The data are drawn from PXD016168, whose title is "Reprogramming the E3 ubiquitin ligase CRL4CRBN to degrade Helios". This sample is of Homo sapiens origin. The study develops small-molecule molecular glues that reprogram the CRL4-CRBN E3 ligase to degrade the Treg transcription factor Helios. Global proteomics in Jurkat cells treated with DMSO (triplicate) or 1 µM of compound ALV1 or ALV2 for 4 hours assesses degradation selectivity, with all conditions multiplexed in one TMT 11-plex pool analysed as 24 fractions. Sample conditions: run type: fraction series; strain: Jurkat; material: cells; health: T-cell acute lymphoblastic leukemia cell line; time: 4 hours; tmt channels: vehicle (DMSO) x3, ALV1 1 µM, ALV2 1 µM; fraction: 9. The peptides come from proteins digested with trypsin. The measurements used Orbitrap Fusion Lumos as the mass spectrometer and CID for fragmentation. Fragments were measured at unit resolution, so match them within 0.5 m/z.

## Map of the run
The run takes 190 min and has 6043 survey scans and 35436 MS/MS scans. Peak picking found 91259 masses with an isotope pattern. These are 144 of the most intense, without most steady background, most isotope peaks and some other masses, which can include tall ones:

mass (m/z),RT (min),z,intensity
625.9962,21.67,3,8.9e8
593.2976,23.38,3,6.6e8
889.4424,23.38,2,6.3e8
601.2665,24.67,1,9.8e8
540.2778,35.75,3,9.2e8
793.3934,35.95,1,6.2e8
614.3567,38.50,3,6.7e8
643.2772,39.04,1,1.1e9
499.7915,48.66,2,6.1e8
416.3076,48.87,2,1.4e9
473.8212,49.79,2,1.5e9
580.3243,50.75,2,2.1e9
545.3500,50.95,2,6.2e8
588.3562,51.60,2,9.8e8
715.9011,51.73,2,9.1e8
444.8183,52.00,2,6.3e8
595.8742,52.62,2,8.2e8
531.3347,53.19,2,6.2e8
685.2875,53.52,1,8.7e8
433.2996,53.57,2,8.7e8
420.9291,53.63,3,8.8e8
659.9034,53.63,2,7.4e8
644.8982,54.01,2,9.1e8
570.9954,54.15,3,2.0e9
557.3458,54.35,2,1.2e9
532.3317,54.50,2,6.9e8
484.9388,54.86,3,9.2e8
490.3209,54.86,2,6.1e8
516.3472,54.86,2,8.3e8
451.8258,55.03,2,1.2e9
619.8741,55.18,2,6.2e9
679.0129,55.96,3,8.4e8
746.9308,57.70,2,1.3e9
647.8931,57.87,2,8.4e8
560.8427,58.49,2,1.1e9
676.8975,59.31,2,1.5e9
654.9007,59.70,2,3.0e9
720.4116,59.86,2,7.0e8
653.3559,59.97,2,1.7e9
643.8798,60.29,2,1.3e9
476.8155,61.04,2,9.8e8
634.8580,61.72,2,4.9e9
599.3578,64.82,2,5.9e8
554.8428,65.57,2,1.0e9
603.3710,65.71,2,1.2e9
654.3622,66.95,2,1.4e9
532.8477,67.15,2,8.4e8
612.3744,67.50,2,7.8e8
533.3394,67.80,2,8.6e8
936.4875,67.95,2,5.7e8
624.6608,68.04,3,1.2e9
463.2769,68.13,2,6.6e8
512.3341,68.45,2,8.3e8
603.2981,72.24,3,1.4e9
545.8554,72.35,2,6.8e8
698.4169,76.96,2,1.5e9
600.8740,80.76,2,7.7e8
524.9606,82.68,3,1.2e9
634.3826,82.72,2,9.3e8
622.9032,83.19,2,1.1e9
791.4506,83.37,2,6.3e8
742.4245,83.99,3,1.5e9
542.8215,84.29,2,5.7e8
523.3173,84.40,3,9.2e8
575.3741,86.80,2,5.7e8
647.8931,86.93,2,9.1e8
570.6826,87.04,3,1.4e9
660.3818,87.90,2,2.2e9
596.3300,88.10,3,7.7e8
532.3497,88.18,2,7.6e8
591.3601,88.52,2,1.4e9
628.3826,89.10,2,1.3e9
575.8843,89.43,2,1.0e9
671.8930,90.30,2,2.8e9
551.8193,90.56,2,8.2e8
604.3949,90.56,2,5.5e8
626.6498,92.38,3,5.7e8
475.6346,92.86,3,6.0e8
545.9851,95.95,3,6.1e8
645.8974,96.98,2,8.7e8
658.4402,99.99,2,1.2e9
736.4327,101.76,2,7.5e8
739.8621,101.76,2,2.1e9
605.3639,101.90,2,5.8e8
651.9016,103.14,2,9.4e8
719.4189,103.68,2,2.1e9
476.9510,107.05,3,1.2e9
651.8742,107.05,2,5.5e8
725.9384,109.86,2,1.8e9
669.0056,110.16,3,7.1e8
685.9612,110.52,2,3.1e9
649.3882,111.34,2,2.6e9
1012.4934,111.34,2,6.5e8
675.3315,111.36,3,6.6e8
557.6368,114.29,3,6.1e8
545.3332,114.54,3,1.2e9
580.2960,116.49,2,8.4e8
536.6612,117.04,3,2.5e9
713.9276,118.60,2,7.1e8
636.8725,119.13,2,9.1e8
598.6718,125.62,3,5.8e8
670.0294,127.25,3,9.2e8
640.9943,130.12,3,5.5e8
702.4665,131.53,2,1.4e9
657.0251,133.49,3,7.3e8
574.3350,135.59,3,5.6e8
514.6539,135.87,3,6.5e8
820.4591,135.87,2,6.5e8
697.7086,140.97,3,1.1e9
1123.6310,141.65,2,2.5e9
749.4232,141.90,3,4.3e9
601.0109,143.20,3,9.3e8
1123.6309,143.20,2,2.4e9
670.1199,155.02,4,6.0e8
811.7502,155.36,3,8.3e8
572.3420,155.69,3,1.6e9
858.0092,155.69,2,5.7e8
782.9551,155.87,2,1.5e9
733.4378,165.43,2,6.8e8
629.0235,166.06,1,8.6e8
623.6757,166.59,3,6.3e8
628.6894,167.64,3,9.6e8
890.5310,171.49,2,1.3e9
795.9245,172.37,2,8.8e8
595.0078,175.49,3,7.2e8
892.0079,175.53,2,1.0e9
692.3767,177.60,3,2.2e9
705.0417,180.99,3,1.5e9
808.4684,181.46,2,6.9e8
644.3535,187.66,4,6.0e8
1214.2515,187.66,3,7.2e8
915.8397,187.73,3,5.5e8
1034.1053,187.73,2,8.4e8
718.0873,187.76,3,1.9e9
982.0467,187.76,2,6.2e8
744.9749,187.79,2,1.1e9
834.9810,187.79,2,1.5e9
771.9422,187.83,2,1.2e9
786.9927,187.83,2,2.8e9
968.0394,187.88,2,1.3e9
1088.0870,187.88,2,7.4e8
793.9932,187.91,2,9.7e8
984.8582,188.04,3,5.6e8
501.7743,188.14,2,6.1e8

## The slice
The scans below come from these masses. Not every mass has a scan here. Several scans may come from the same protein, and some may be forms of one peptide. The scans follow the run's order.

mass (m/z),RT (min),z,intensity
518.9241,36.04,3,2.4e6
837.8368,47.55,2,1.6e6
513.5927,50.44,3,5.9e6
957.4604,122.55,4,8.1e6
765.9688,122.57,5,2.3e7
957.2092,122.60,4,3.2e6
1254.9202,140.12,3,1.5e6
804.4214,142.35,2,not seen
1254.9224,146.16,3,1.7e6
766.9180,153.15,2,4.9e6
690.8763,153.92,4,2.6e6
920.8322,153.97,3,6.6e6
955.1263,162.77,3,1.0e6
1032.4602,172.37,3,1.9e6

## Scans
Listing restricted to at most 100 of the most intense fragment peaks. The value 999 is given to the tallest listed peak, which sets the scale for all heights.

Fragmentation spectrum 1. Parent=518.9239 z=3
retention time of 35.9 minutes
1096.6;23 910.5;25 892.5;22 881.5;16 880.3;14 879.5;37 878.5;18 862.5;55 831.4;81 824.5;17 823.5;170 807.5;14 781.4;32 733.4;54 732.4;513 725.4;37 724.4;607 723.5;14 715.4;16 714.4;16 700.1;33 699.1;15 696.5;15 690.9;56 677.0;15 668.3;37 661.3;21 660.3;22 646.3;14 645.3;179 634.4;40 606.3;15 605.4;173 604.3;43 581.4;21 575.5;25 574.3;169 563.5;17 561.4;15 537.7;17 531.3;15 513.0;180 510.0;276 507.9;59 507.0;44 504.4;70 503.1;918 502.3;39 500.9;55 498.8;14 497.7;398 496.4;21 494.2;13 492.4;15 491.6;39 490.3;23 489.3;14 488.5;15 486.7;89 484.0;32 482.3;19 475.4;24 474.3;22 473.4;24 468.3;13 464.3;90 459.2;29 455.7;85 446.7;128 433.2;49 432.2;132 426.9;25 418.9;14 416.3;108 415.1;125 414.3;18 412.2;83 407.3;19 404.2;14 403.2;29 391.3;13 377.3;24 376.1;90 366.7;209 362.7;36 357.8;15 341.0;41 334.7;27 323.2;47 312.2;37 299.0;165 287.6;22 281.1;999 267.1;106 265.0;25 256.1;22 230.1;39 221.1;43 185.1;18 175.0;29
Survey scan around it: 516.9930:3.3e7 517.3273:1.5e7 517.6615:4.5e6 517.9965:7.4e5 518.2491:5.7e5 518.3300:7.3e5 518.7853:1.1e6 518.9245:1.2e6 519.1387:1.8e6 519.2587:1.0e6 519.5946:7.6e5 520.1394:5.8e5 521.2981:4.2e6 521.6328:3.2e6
Candidate: [+229.1629]-FSPYVSADM[+15.9949]HR (confidence 99%)
From: COP9 signalosome complex subunit 1 (GPS1, Q13098)
Assignments: 230.1 is y3++, 312.2 is y2+, 323.2 is y5++, 366.7 is y6++, 412.2 is b5++, 446.7 is b6-H2O++, 455.7 is b6++, 459.2 is y3+, 464.3 is b2+, 497.7 is y8++, 513.0 is precursor-H2O+++, 574.3 is y4+, 575.5 is y4+ M+1, 645.3 is y5+, 646.3 is y5+ M+1, 690.9 is b10++, 724.4 is b4+, 725.4 is b4+ M+1, 732.4 is y6+, 733.4 is y6+ M+1, 823.5 is b5+, 824.5 is b5+ M+1, 831.4 is y7+, 892.5 is b6-H2O+, 910.5 is b6+, 1096.6 is b8+

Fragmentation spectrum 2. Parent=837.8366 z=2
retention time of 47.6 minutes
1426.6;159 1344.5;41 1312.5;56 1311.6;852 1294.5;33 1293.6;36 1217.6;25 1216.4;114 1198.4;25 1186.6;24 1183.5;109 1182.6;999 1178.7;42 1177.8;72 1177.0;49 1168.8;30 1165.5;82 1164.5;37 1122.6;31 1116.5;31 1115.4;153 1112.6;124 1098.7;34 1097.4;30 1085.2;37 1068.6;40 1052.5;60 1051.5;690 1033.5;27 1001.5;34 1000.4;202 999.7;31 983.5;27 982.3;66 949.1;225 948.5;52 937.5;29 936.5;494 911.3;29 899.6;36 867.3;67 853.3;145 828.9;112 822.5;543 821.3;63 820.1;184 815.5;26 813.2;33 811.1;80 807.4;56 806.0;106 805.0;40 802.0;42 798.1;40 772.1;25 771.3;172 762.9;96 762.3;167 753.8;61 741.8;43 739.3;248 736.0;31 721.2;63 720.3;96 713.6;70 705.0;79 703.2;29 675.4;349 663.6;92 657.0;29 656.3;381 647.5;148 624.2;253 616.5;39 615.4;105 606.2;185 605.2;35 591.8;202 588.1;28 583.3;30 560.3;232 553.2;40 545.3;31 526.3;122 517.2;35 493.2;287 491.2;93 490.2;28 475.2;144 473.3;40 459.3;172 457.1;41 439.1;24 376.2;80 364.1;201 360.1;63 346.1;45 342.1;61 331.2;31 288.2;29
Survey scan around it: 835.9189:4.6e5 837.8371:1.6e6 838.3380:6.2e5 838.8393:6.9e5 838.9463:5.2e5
Candidate: [+229.1629]-TQTDFNDMEDDD (confidence 99%)
From: Importin-5 (IPO5, O00410)
Assignments: 331.2 is b1+, 346.1 is y3-H2O+, 364.1 is y3+, 459.3 is b2+, 475.2 is y4-H2O+, 493.2 is y4+, 560.3 is b3+, 606.2 is y5-H2O+, 624.2 is y5+, 675.4 is b4+, 739.3 is y6+, 822.5 is b5+, 828.9 is precursor-H2O++, 853.3 is y7+, 936.5 is b6+, 937.5 is b6+ M+1, 982.3 is y8-H2O+, 983.5 is y8-H2O+ M+1, 1000.4 is y8+, 1001.5 is y8+ M+1, 1033.5 is b7-H2O+, 1051.5 is b7+, 1052.5 is b7+ M+1, 1097.4 is y9-H2O+, 1115.4 is y9+, 1116.5 is y9+ M+1, 1164.5 is b8-H2O+, 1165.5 is b8-NH3+, 1182.6 is b8+, 1183.5 is b8+ M+1, 1198.4 is y10-H2O+, 1216.4 is y10+, 1217.6 is y10+ M+1, 1293.6 is b9-H2O+, 1311.6 is b9+, 1312.5 is b9+ M+1, 1344.5 is y11+, 1426.6 is b10+

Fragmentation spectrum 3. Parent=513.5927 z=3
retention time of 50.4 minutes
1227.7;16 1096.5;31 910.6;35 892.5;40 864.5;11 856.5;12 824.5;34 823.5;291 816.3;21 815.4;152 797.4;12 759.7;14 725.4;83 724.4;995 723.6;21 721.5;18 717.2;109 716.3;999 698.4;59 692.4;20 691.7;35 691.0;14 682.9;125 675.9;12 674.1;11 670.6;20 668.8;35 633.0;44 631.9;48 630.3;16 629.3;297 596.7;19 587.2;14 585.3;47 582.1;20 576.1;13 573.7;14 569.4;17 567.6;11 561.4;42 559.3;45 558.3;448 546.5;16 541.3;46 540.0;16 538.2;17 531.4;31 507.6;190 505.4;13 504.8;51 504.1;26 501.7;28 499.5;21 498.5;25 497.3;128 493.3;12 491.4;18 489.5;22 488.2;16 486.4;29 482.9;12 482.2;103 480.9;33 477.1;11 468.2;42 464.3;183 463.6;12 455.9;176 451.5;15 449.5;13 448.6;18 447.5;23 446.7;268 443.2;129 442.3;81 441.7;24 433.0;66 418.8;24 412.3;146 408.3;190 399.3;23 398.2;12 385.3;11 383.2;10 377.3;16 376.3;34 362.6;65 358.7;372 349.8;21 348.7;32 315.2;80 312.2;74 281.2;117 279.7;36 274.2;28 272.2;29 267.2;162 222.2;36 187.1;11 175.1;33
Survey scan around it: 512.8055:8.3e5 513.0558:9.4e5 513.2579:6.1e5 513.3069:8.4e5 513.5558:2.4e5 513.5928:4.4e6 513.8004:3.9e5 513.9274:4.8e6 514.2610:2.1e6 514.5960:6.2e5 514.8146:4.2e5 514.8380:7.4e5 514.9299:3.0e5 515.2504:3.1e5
Against scan 1, the neutral mass is about 15.99 Da lighter. Recurring here: that scan's b2+, b4+, b5+, b5++, b6+, b6++, b8+ and y2+. Moved by the same mass, divided by the ion's charge: scan 1's b10++ to 682.9, y3+ to 443.2, y3++ to 222.2, y4+ to 558.3, y5+ to 629.3.
Candidate: [+229.1629]-FSPYVSADMHR (confidence 99%)
From: COP9 signalosome complex subunit 1 (GPS1, Q13098)
Assignments: 175.1 is y1+, 222.2 is y3++, 279.7 is y4++, 281.2 is b3++, 312.2 is y2+, 315.2 is y5++, 358.7 is y6++, 408.3 is y7++, 412.3 is b5++, 443.2 is y3+, 455.9 is b6++, 464.3 is b2+, 482.2 is b7-H2O++, 507.6 is precursor-H2O+++, 541.3 is y4-NH3+, 558.3 is y4+, 559.3 is y4+ M+1, 561.4 is b3+, 629.3 is y5+, 630.3 is y5+ M+1, 682.9 is b10++, 698.4 is y6-H2O+, 716.3 is y6+, 717.2 is y6+ M+1, 724.4 is b4+, 725.4 is b4+ M+1, 815.4 is y7+, 816.3 is y7+ M+1, 823.5 is b5+, 824.5 is b5+ M+1, 892.5 is b6-H2O+, 910.6 is b6+, 1096.5 is b8+

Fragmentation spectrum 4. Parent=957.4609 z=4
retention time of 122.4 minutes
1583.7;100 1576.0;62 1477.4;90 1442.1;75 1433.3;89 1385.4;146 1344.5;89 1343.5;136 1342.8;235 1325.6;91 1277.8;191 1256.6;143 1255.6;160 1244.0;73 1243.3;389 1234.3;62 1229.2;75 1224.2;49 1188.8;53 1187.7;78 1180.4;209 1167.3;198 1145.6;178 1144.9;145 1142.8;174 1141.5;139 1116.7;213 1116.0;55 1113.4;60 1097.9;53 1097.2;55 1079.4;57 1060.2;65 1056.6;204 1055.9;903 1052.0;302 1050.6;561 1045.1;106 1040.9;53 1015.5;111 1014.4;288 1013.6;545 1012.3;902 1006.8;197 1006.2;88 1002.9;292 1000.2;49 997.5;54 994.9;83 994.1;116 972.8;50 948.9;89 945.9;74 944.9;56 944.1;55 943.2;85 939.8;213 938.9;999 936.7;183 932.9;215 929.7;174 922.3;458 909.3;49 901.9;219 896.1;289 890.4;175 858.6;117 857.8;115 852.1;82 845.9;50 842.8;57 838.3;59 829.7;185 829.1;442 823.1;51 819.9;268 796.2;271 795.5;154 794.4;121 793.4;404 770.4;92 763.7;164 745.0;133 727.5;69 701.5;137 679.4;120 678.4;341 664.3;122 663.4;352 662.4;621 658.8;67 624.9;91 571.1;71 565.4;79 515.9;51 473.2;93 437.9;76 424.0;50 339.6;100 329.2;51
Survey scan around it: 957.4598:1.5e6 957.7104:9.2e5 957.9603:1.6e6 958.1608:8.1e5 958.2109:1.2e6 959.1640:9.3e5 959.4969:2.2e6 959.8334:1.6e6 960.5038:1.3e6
Candidate: [+229.1629]-VPHDPVALEEHFRDDDEGPVSNQGYMPYLNR selected as M+1 (confidence 95%)
From: Switch-associated protein 70 (SWAP70, Q9UH65)
Assignments: 329.2 is b1+, 437.9 is b6++, 473.2 is b7++, 565.4 is y4+, 662.4 is y5+, 663.4 is y5+ M+1, 678.4 is b4+, 679.4 is b4+ M+1, 727.5 is b11++, 763.7 is b18+++, 793.4 is y6+, 794.4 is y6+ M+1, 829.1 is b20+++, 896.1 is b22+++, 936.7 is b14++, 994.1 is b15++, 1013.6 is y8+, 1014.4 is y8+ M+1, 1050.6 is y27+++, 1052.0 is b16++, 1055.9 is b26+++, 1113.4 is y19++, 1141.5 is y9+, 1144.9 is b18++, 1187.7 is b9+, 1188.8 is b9+ M+1, 1255.6 is y10+, 1256.6 is y10+ M+1

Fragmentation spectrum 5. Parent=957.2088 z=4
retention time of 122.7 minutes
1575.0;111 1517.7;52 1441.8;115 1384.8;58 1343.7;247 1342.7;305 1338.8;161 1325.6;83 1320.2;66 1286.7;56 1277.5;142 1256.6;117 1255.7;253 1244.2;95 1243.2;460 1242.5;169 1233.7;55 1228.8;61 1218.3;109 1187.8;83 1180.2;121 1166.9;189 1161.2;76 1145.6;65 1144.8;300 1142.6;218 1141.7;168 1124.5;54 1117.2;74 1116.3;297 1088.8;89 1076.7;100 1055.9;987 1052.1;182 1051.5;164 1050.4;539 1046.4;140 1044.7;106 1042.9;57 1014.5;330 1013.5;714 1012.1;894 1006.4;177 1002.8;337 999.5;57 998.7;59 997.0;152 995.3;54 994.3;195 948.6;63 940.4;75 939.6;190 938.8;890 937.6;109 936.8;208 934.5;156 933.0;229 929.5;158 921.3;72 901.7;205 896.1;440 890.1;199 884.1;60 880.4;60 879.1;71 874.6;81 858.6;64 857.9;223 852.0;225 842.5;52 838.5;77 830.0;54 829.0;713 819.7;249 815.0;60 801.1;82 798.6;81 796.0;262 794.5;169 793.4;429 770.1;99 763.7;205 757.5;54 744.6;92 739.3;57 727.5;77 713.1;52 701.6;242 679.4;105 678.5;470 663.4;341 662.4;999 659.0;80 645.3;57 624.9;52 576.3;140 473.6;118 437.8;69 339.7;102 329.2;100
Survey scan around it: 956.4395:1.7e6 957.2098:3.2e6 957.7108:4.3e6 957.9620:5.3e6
Candidate: [+229.1629]-VPHDPVALEEHFRDDDEGPVSNQGYMPYLNR (confidence 99%)
From: Switch-associated protein 70 (SWAP70, Q9UH65)
Assignments: 329.2 is b1+, 339.7 is b4++, 437.8 is b6++, 473.6 is b7++, 645.3 is y5-NH3+, 659.0 is b10++, 662.4 is y5+, 663.4 is y5+ M+1, 678.5 is b4+, 679.4 is b4+ M+1, 701.6 is b16+++, 727.5 is b11++, 757.5 is b5-H2O+, 763.7 is b18+++, 770.1 is y13++, 793.4 is y6+, 794.5 is y6+ M+1, 796.0 is b19+++, 798.6 is y14++, 801.1 is b12++, 829.0 is b20+++, 874.6 is b6+, 879.1 is b13++, 896.1 is b22+++, 936.8 is b14++, 938.8 is b23+++, 994.3 is b15++, 1013.5 is y8+, 1014.5 is y8+ M+1, 1050.4 is y27+++, 1055.9 is b26+++, 1088.8 is y28+++, 1116.3 is b17++, 1141.7 is y9+, 1142.6 is b28+++, 1144.8 is b18++, 1166.9 is y30+++, 1180.2 is b29+++, 1187.8 is b9+, 1218.3 is b30+++, 1233.7 is b20-H2O++, 1242.5 is b20++, 1255.7 is y10+ or y21++, 1320.2 is y22++, 1325.6 is y11-NH3+, 1342.7 is y11+, 1343.7 is y11+ M+1, 1384.8 is y23++, 1441.8 is y12+, 1575.0 is y27++

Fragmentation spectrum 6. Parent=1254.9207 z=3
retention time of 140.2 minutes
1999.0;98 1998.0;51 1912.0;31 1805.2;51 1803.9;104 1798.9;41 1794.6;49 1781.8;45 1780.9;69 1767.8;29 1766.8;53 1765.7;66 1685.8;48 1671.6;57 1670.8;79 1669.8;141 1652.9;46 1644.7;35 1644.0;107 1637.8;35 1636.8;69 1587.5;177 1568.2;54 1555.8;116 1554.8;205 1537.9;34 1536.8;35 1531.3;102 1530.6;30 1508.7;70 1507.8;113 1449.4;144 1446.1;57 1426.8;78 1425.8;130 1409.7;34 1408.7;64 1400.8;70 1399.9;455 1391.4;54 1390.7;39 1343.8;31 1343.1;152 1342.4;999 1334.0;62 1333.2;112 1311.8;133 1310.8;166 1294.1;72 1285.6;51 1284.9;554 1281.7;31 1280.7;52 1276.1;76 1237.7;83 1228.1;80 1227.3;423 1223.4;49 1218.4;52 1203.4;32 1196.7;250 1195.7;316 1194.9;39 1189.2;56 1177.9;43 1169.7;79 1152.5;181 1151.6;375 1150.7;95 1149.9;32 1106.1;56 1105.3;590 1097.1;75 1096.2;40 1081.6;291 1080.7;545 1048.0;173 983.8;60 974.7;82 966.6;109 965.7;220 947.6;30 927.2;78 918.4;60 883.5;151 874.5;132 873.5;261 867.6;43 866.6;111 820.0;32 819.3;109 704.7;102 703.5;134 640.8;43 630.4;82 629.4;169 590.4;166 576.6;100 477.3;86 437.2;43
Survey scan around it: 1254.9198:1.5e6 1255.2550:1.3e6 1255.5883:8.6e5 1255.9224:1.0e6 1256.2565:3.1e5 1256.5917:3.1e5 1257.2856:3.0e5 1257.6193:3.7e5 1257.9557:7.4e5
Candidate: [+229.1629]-RQDEDYDEQVEESLQDEDDN[+0.9840]DVYILTK[+229.1629] (confidence 98%)
From: Importin-5 (IPO5, O00410)
Assignments: 477.3 is y2+, 576.6 is b7++, 590.4 is y3+, 629.4 is b3+, 630.4 is b3+ M+1, 640.8 is b8++, 703.5 is y4+, 819.3 is b11++, 866.6 is y5+, 867.6 is y5+ M+1, 873.5 is b5+, 874.5 is b5+ M+1, 883.5 is b12++, 965.7 is y6+, 966.6 is y6+ M+1, 974.7 is b14-H2O++, 1048.0 is b15++, 1080.7 is y7+, 1081.6 is y7+ M+1, 1105.3 is b16++, 1151.6 is b7+, 1152.5 is b7+ M+1, 1195.7 is y8+, 1196.7 is y8+ M+1, 1227.3 is b18++, 1280.7 is b8+, 1281.7 is b8+ M+1, 1284.9 is b19++, 1310.8 is y9+, 1311.8 is y9+ M+1, 1333.2 is b20-H2O++, 1342.4 is b20++, 1399.9 is b21++, 1408.7 is b9+, 1409.7 is b9+ M+1, 1425.8 is y10+, 1426.8 is y10+ M+1, 1449.4 is b22++, 1507.8 is b10+, 1508.7 is b10+ M+1, 1536.8 is y11-H2O+, 1554.8 is y11+, 1555.8 is y11+ M+1, 1587.5 is b24++, 1636.8 is b11+, 1637.8 is b11+ M+1, 1644.0 is b25++, 1652.9 is y12-NH3+, 1669.8 is y12+, 1670.8 is y12+ M+1, 1765.7 is b12+, 1766.8 is b12+ M+1, 1780.9 is y13-NH3+, 1781.8 is y13-NH3+ M+1, 1998.0 is y15+

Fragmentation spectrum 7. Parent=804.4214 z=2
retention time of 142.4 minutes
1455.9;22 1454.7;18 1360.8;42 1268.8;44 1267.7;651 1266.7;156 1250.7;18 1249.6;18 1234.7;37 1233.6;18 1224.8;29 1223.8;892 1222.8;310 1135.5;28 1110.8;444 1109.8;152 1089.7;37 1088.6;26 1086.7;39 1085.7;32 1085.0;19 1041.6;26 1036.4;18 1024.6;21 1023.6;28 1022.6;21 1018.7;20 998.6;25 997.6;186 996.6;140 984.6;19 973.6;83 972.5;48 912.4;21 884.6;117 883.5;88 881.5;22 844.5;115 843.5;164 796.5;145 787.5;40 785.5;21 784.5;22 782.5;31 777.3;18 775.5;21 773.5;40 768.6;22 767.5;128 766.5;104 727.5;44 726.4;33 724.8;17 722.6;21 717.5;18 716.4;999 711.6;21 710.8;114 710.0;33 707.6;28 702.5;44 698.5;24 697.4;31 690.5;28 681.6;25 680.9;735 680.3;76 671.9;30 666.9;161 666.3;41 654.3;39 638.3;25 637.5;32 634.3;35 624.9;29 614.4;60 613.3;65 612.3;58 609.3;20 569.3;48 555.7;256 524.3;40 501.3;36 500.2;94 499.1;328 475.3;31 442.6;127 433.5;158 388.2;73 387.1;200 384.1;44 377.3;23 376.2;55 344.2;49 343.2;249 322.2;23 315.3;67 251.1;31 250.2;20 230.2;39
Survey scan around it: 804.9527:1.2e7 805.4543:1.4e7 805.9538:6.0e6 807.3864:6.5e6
Candidate: no reliable match

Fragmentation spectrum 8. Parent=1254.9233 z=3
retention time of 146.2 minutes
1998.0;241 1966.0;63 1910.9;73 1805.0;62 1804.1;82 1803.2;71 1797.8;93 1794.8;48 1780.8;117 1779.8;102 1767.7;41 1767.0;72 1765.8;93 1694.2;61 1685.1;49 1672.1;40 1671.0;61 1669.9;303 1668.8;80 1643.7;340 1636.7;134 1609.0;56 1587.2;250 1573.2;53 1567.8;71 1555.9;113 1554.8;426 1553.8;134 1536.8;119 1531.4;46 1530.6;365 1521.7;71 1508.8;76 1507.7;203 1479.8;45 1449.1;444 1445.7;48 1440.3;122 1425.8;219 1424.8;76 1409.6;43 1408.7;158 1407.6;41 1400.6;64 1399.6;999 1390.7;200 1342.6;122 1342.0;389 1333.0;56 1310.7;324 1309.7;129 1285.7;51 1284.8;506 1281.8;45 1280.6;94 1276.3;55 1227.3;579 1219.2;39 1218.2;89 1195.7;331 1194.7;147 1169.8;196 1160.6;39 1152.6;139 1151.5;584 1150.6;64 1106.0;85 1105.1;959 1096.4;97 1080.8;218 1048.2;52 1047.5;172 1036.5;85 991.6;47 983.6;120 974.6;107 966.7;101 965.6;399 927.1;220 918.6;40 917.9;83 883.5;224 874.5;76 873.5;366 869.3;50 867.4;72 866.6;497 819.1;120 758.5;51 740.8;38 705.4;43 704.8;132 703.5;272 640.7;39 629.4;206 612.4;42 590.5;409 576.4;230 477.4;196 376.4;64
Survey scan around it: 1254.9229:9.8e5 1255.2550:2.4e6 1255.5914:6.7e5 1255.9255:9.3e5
Same precursor as scan 6, but 6 min later. The peaks in common include scan 6's y6+, y7+, y8+, y9+, y10+, y11+, y12+ and y15+.
Candidate: [+229.1629]-RQDEDYDEQVEESLQDEDDN[+0.9840]DVYILTK[+229.1629] (confidence 95%)
From: Importin-5 (IPO5, O00410)
Assignments: 376.4 is y1+, 477.4 is y2+, 576.4 is b7++, 590.5 is y3+, 612.4 is b3-NH3+, 629.4 is b3+, 640.7 is b8++, 703.5 is y4+, 704.8 is b9++, 758.5 is b4+, 819.1 is b11++, 866.6 is y5+, 867.4 is y5+ M+1, 873.5 is b5+, 874.5 is b5+ M+1, 883.5 is b12++, 917.9 is b13-H2O++, 927.1 is b13++, 965.6 is y6+, 966.7 is y6+ M+1, 974.6 is b14-H2O++, 983.6 is b14++, 1036.5 is b6+, 1047.5 is b15++, 1080.8 is y7+, 1105.1 is b16++, 1151.5 is b7+, 1152.6 is b7+ M+1, 1160.6 is b17-H2O++, 1169.8 is b17++, 1195.7 is y8+, 1218.2 is b18-H2O++, 1227.3 is b18++, 1280.6 is b8+, 1284.8 is b19++, 1310.7 is y9+, 1342.0 is b20++, 1390.7 is b21-H2O++ or b9-H2O+, 1399.6 is b21++, 1408.7 is b9+, 1409.6 is b9+ M+1, 1425.8 is y10+, 1440.3 is b22-H2O++, 1445.7 is y22++, 1449.1 is b22++, 1479.8 is a10+, 1507.7 is b10+, 1508.8 is b10+ M+1, 1521.7 is b23-H2O++, 1530.6 is b23++, 1536.8 is y11-H2O+, 1554.8 is y11+, 1555.9 is y11+ M+1, 1567.8 is y24++, 1587.2 is b24++, 1636.7 is b11+, 1643.7 is b25++, 1669.9 is y12+, 1671.0 is y12+ M+1, 1694.2 is b26++, 1765.8 is b12+, 1779.8 is y13-H2O+, 1780.8 is y13-H2O+ M+1, 1797.8 is y13+, 1910.9 is y14+, 1966.0 is b14+, 1998.0 is y15+

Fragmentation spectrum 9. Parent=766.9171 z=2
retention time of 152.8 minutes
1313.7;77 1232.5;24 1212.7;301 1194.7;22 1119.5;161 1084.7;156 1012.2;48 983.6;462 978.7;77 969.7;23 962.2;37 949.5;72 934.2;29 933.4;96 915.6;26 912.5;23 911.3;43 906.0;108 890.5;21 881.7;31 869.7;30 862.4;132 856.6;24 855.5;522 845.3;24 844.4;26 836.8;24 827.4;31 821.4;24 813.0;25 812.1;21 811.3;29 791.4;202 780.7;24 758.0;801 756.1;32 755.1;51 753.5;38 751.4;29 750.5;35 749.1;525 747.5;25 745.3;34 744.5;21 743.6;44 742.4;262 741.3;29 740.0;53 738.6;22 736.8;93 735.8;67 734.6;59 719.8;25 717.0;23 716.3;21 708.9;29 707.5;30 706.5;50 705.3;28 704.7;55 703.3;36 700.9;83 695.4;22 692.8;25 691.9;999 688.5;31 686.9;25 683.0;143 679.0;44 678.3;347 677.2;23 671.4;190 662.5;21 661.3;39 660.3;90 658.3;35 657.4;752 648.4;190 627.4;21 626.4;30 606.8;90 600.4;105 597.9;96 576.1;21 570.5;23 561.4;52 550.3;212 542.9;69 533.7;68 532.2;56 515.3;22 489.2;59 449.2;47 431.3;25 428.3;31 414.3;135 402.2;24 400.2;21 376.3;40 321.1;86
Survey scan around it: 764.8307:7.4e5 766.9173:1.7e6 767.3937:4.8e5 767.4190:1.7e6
Candidate: [+229.1629]-AIWAALQTQTSN (confidence 99%)
From: UDP-glucose:glycoprotein glucosyltransferase 1 (UGGT1, Q9NYU2)
Assignments: 321.1 is y3+, 414.3 is b2+, 431.3 is y4-H2O+, 449.2 is y4+, 532.2 is y5-H2O+, 550.3 is y5+, 600.4 is b3+, 660.3 is y6-H2O+, 671.4 is b4+, 678.3 is y6+, 742.4 is b5+, 743.6 is b5+ M+1, 758.0 is precursor-H2O++, 791.4 is y7+, 844.4 is y8-H2O+, 855.5 is b6+, 856.6 is b6+ M+1, 862.4 is y8+, 933.4 is y9+, 983.6 is b7+, 1084.7 is b8+, 1119.5 is y10+, 1194.7 is b9-H2O+, 1212.7 is b9+, 1232.5 is y11+, 1313.7 is b10+

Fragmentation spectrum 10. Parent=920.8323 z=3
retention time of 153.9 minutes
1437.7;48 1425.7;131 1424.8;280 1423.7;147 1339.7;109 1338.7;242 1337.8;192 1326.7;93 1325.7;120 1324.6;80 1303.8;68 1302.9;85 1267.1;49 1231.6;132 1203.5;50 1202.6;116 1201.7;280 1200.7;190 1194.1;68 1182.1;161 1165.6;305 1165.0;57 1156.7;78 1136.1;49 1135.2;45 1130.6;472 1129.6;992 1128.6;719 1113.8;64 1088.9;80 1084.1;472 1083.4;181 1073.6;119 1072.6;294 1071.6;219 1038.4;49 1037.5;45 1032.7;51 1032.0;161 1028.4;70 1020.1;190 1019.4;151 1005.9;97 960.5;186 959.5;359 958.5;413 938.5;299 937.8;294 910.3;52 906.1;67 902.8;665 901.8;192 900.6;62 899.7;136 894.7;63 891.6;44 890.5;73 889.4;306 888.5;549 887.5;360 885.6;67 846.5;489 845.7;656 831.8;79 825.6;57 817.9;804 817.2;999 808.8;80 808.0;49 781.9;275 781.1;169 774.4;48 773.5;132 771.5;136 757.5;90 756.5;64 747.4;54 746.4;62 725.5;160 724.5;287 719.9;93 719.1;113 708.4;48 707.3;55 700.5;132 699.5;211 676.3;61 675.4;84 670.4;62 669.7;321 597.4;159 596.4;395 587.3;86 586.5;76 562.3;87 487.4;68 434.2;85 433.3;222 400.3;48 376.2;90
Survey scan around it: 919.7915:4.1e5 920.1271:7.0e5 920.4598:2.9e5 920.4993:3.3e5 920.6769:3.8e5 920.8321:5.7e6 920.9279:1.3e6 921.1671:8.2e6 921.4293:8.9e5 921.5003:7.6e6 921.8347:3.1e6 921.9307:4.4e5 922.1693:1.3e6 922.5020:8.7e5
Candidate: [+229.1629]-AVSVLGC[+57.0215]PDPVVHEIAYQYGK[+229.1629] (confidence 99%)
From: All trans-polyprenyl-diphosphate synthase PDSS1 (PDSS1, Q5T2R2)
Assignments: 376.2 is y1+, 400.3 is b2+, 433.3 is y2+, 434.2 is y2+ M+1, 487.4 is b3+, 586.5 is b4+, 596.4 is y3+, 597.4 is y3+ M+1, 699.5 is b5+, 719.1 is y10++, 724.5 is y4+, 725.5 is y4+ M+1, 756.5 is b6+, 781.1 is b13++, 808.0 is y12-H2O++, 817.2 is y12++, 845.7 is b14++, 887.5 is y5+, 888.5 is a7+, 937.8 is b16++, 958.5 is y6+, 1071.6 is y7+, 1083.4 is b18++, 1128.6 is b9+, 1200.7 is y8+, 1337.8 is y9+, 1423.7 is b12+

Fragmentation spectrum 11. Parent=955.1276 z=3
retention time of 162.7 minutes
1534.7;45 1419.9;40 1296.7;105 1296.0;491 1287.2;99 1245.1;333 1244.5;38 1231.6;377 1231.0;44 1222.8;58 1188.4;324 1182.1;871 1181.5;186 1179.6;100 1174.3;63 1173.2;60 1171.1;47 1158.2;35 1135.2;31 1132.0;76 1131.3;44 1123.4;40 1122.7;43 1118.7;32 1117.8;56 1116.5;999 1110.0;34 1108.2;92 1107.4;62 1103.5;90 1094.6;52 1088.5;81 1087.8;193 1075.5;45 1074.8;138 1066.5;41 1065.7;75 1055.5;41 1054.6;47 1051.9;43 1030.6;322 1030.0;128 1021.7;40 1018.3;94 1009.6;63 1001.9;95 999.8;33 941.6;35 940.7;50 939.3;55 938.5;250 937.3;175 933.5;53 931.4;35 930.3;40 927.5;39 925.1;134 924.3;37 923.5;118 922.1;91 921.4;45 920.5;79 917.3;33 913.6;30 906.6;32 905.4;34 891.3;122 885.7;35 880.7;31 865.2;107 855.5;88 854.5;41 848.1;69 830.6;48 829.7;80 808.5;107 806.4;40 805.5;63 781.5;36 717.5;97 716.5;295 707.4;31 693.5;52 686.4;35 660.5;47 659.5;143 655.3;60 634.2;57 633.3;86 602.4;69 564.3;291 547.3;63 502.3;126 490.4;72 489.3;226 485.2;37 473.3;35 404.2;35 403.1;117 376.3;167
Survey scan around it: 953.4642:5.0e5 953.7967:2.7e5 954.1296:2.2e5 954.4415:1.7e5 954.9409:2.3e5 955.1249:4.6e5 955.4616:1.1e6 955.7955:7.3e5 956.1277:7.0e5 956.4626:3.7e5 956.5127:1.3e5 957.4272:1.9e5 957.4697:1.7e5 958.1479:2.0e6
Candidate: C[+57.0215]IEVMGDGC[+57.0215]LNNEHFEELGGILK[+229.1629] (confidence 99%)
From: Importin-5 (IPO5, O00410)
Assignments: 376.3 is y1+, 403.1 is b3+, 404.2 is b3+ M+1, 489.3 is y2+, 490.4 is y2+ M+1, 502.3 is b4+, 602.4 is y3+, 633.3 is b5+, 659.5 is y4+, 660.5 is y4+ M+1, 716.5 is y5+, 717.5 is y5+ M+1, 805.5 is b7+, 829.7 is y6+, 830.6 is y6+ M+1, 865.2 is y13++, 940.7 is y7-H2O+, 1001.9 is y15++, 1018.3 is b17++, 1030.0 is y16++, 1074.8 is b18++, 1087.8 is y17++ or y8+, 1116.5 is y18++, 1181.5 is y19++, 1188.4 is b21++, 1296.0 is y21++

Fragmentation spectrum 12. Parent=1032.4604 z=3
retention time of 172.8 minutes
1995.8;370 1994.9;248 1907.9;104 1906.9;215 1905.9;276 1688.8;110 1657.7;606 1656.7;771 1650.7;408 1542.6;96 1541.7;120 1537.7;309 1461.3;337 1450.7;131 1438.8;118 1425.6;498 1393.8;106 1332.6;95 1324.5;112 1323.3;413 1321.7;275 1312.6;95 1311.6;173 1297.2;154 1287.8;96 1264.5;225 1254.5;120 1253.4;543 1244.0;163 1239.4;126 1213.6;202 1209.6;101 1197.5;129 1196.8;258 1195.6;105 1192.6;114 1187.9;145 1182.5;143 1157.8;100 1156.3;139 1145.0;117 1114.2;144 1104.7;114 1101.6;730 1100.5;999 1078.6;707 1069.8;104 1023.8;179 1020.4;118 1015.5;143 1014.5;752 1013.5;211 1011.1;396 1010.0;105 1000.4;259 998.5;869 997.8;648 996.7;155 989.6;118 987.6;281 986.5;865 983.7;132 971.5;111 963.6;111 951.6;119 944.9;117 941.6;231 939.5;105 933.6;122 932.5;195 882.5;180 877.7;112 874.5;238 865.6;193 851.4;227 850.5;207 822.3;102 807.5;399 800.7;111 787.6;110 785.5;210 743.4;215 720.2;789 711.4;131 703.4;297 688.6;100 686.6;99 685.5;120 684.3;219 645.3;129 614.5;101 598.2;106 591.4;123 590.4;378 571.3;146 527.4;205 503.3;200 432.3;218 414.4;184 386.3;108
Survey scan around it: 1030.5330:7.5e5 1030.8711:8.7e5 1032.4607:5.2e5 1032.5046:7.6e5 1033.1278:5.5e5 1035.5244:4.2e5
Candidate: [+229.1629]-TQTDFNDMEDDDPQISYM[+15.9949]ISAWAR selected as M+1 (confidence 85%) or [+229.1629]-TQTDFNDMEDDDPQ[+0.9840]ISYM[+15.9949]ISAWAR (confidence 5%)
A deamidated peptide is hard to tell from a heavier isotope of the unmodified one.
From: Importin-5 (IPO5, O00410)
Assignments for the leading candidate: 432.3 is y3+, 503.3 is y4+, 590.4 is y5+, 591.4 is y5+ M+1, 703.4 is y6+, 720.2 is y12++, 822.3 is b5+, 850.5 is y7+, 877.7 is b13++, 932.5 is b14-H2O++, 941.6 is b14++, 997.8 is b15++, 1013.5 is y8+, 1100.5 is y9+, 1101.6 is y9+ M+1, 1114.2 is b17-H2O++, 1182.5 is b8+, 1195.6 is y10-H2O+, 1196.8 is b18++, 1213.6 is y10+, 1253.4 is b19++, 1287.8 is b20-H2O++, 1311.6 is b9+, 1312.6 is b9+ M+1, 1323.3 is b21-H2O++, 1438.8 is y12+, 1541.7 is b11+, 1542.6 is b11+ M+1, 1656.7 is b12+, 1657.7 is b12+ M+1, 1994.9 is b15+, 1995.8 is b15+ M+1

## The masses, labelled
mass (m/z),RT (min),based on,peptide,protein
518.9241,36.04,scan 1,[+229.1629]-FSPYVSADM[+15.9949]HR,GPS1
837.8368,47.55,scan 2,[+229.1629]-TQTDFNDMEDDD,IPO5
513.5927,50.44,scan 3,[+229.1629]-FSPYVSADMHR,GPS1
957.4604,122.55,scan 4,[+229.1629]-VPHDPVALEEHFRDDDEGPVSNQGYMPYLNR selected as M+1,SWAP70
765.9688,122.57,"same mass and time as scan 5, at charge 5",[+229.1629]-VPHDPVALEEHFRDDDEGPVSNQGYMPYLNR,SWAP70
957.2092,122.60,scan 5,[+229.1629]-VPHDPVALEEHFRDDDEGPVSNQGYMPYLNR,SWAP70
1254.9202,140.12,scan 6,[+229.1629]-RQDEDYDEQVEESLQDEDDN[+0.9840]DVYILTK[+229.1629],IPO5
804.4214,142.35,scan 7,unknown,-
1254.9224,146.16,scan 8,[+229.1629]-RQDEDYDEQVEESLQDEDDN[+0.9840]DVYILTK[+229.1629],IPO5
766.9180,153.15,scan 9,[+229.1629]-AIWAALQTQTSN,UGGT1
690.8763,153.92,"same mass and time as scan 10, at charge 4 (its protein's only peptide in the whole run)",[+229.1629]-AVSVLGC[+57.0215]PDPVVHEIAYQYGK[+229.1629],PDSS1 (rests on one peptide)
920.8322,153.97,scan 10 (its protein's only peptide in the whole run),[+229.1629]-AVSVLGC[+57.0215]PDPVVHEIAYQYGK[+229.1629],PDSS1 (rests on one peptide)
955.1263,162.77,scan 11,C[+57.0215]IEVMGDGC[+57.0215]LNNEHFEELGGILK[+229.1629],IPO5
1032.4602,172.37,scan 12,[+229.1629]-TQTDFNDMEDDDPQISYM[+15.9949]ISAWAR selected as M+1,IPO5

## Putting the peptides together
- Scans 2, 6, 8, 11 and 12: 4 peptides of Importin-5 (IPO5, O00410). These scans cover residues 587-610, 776-798 and 815-841 of its 1097 residues.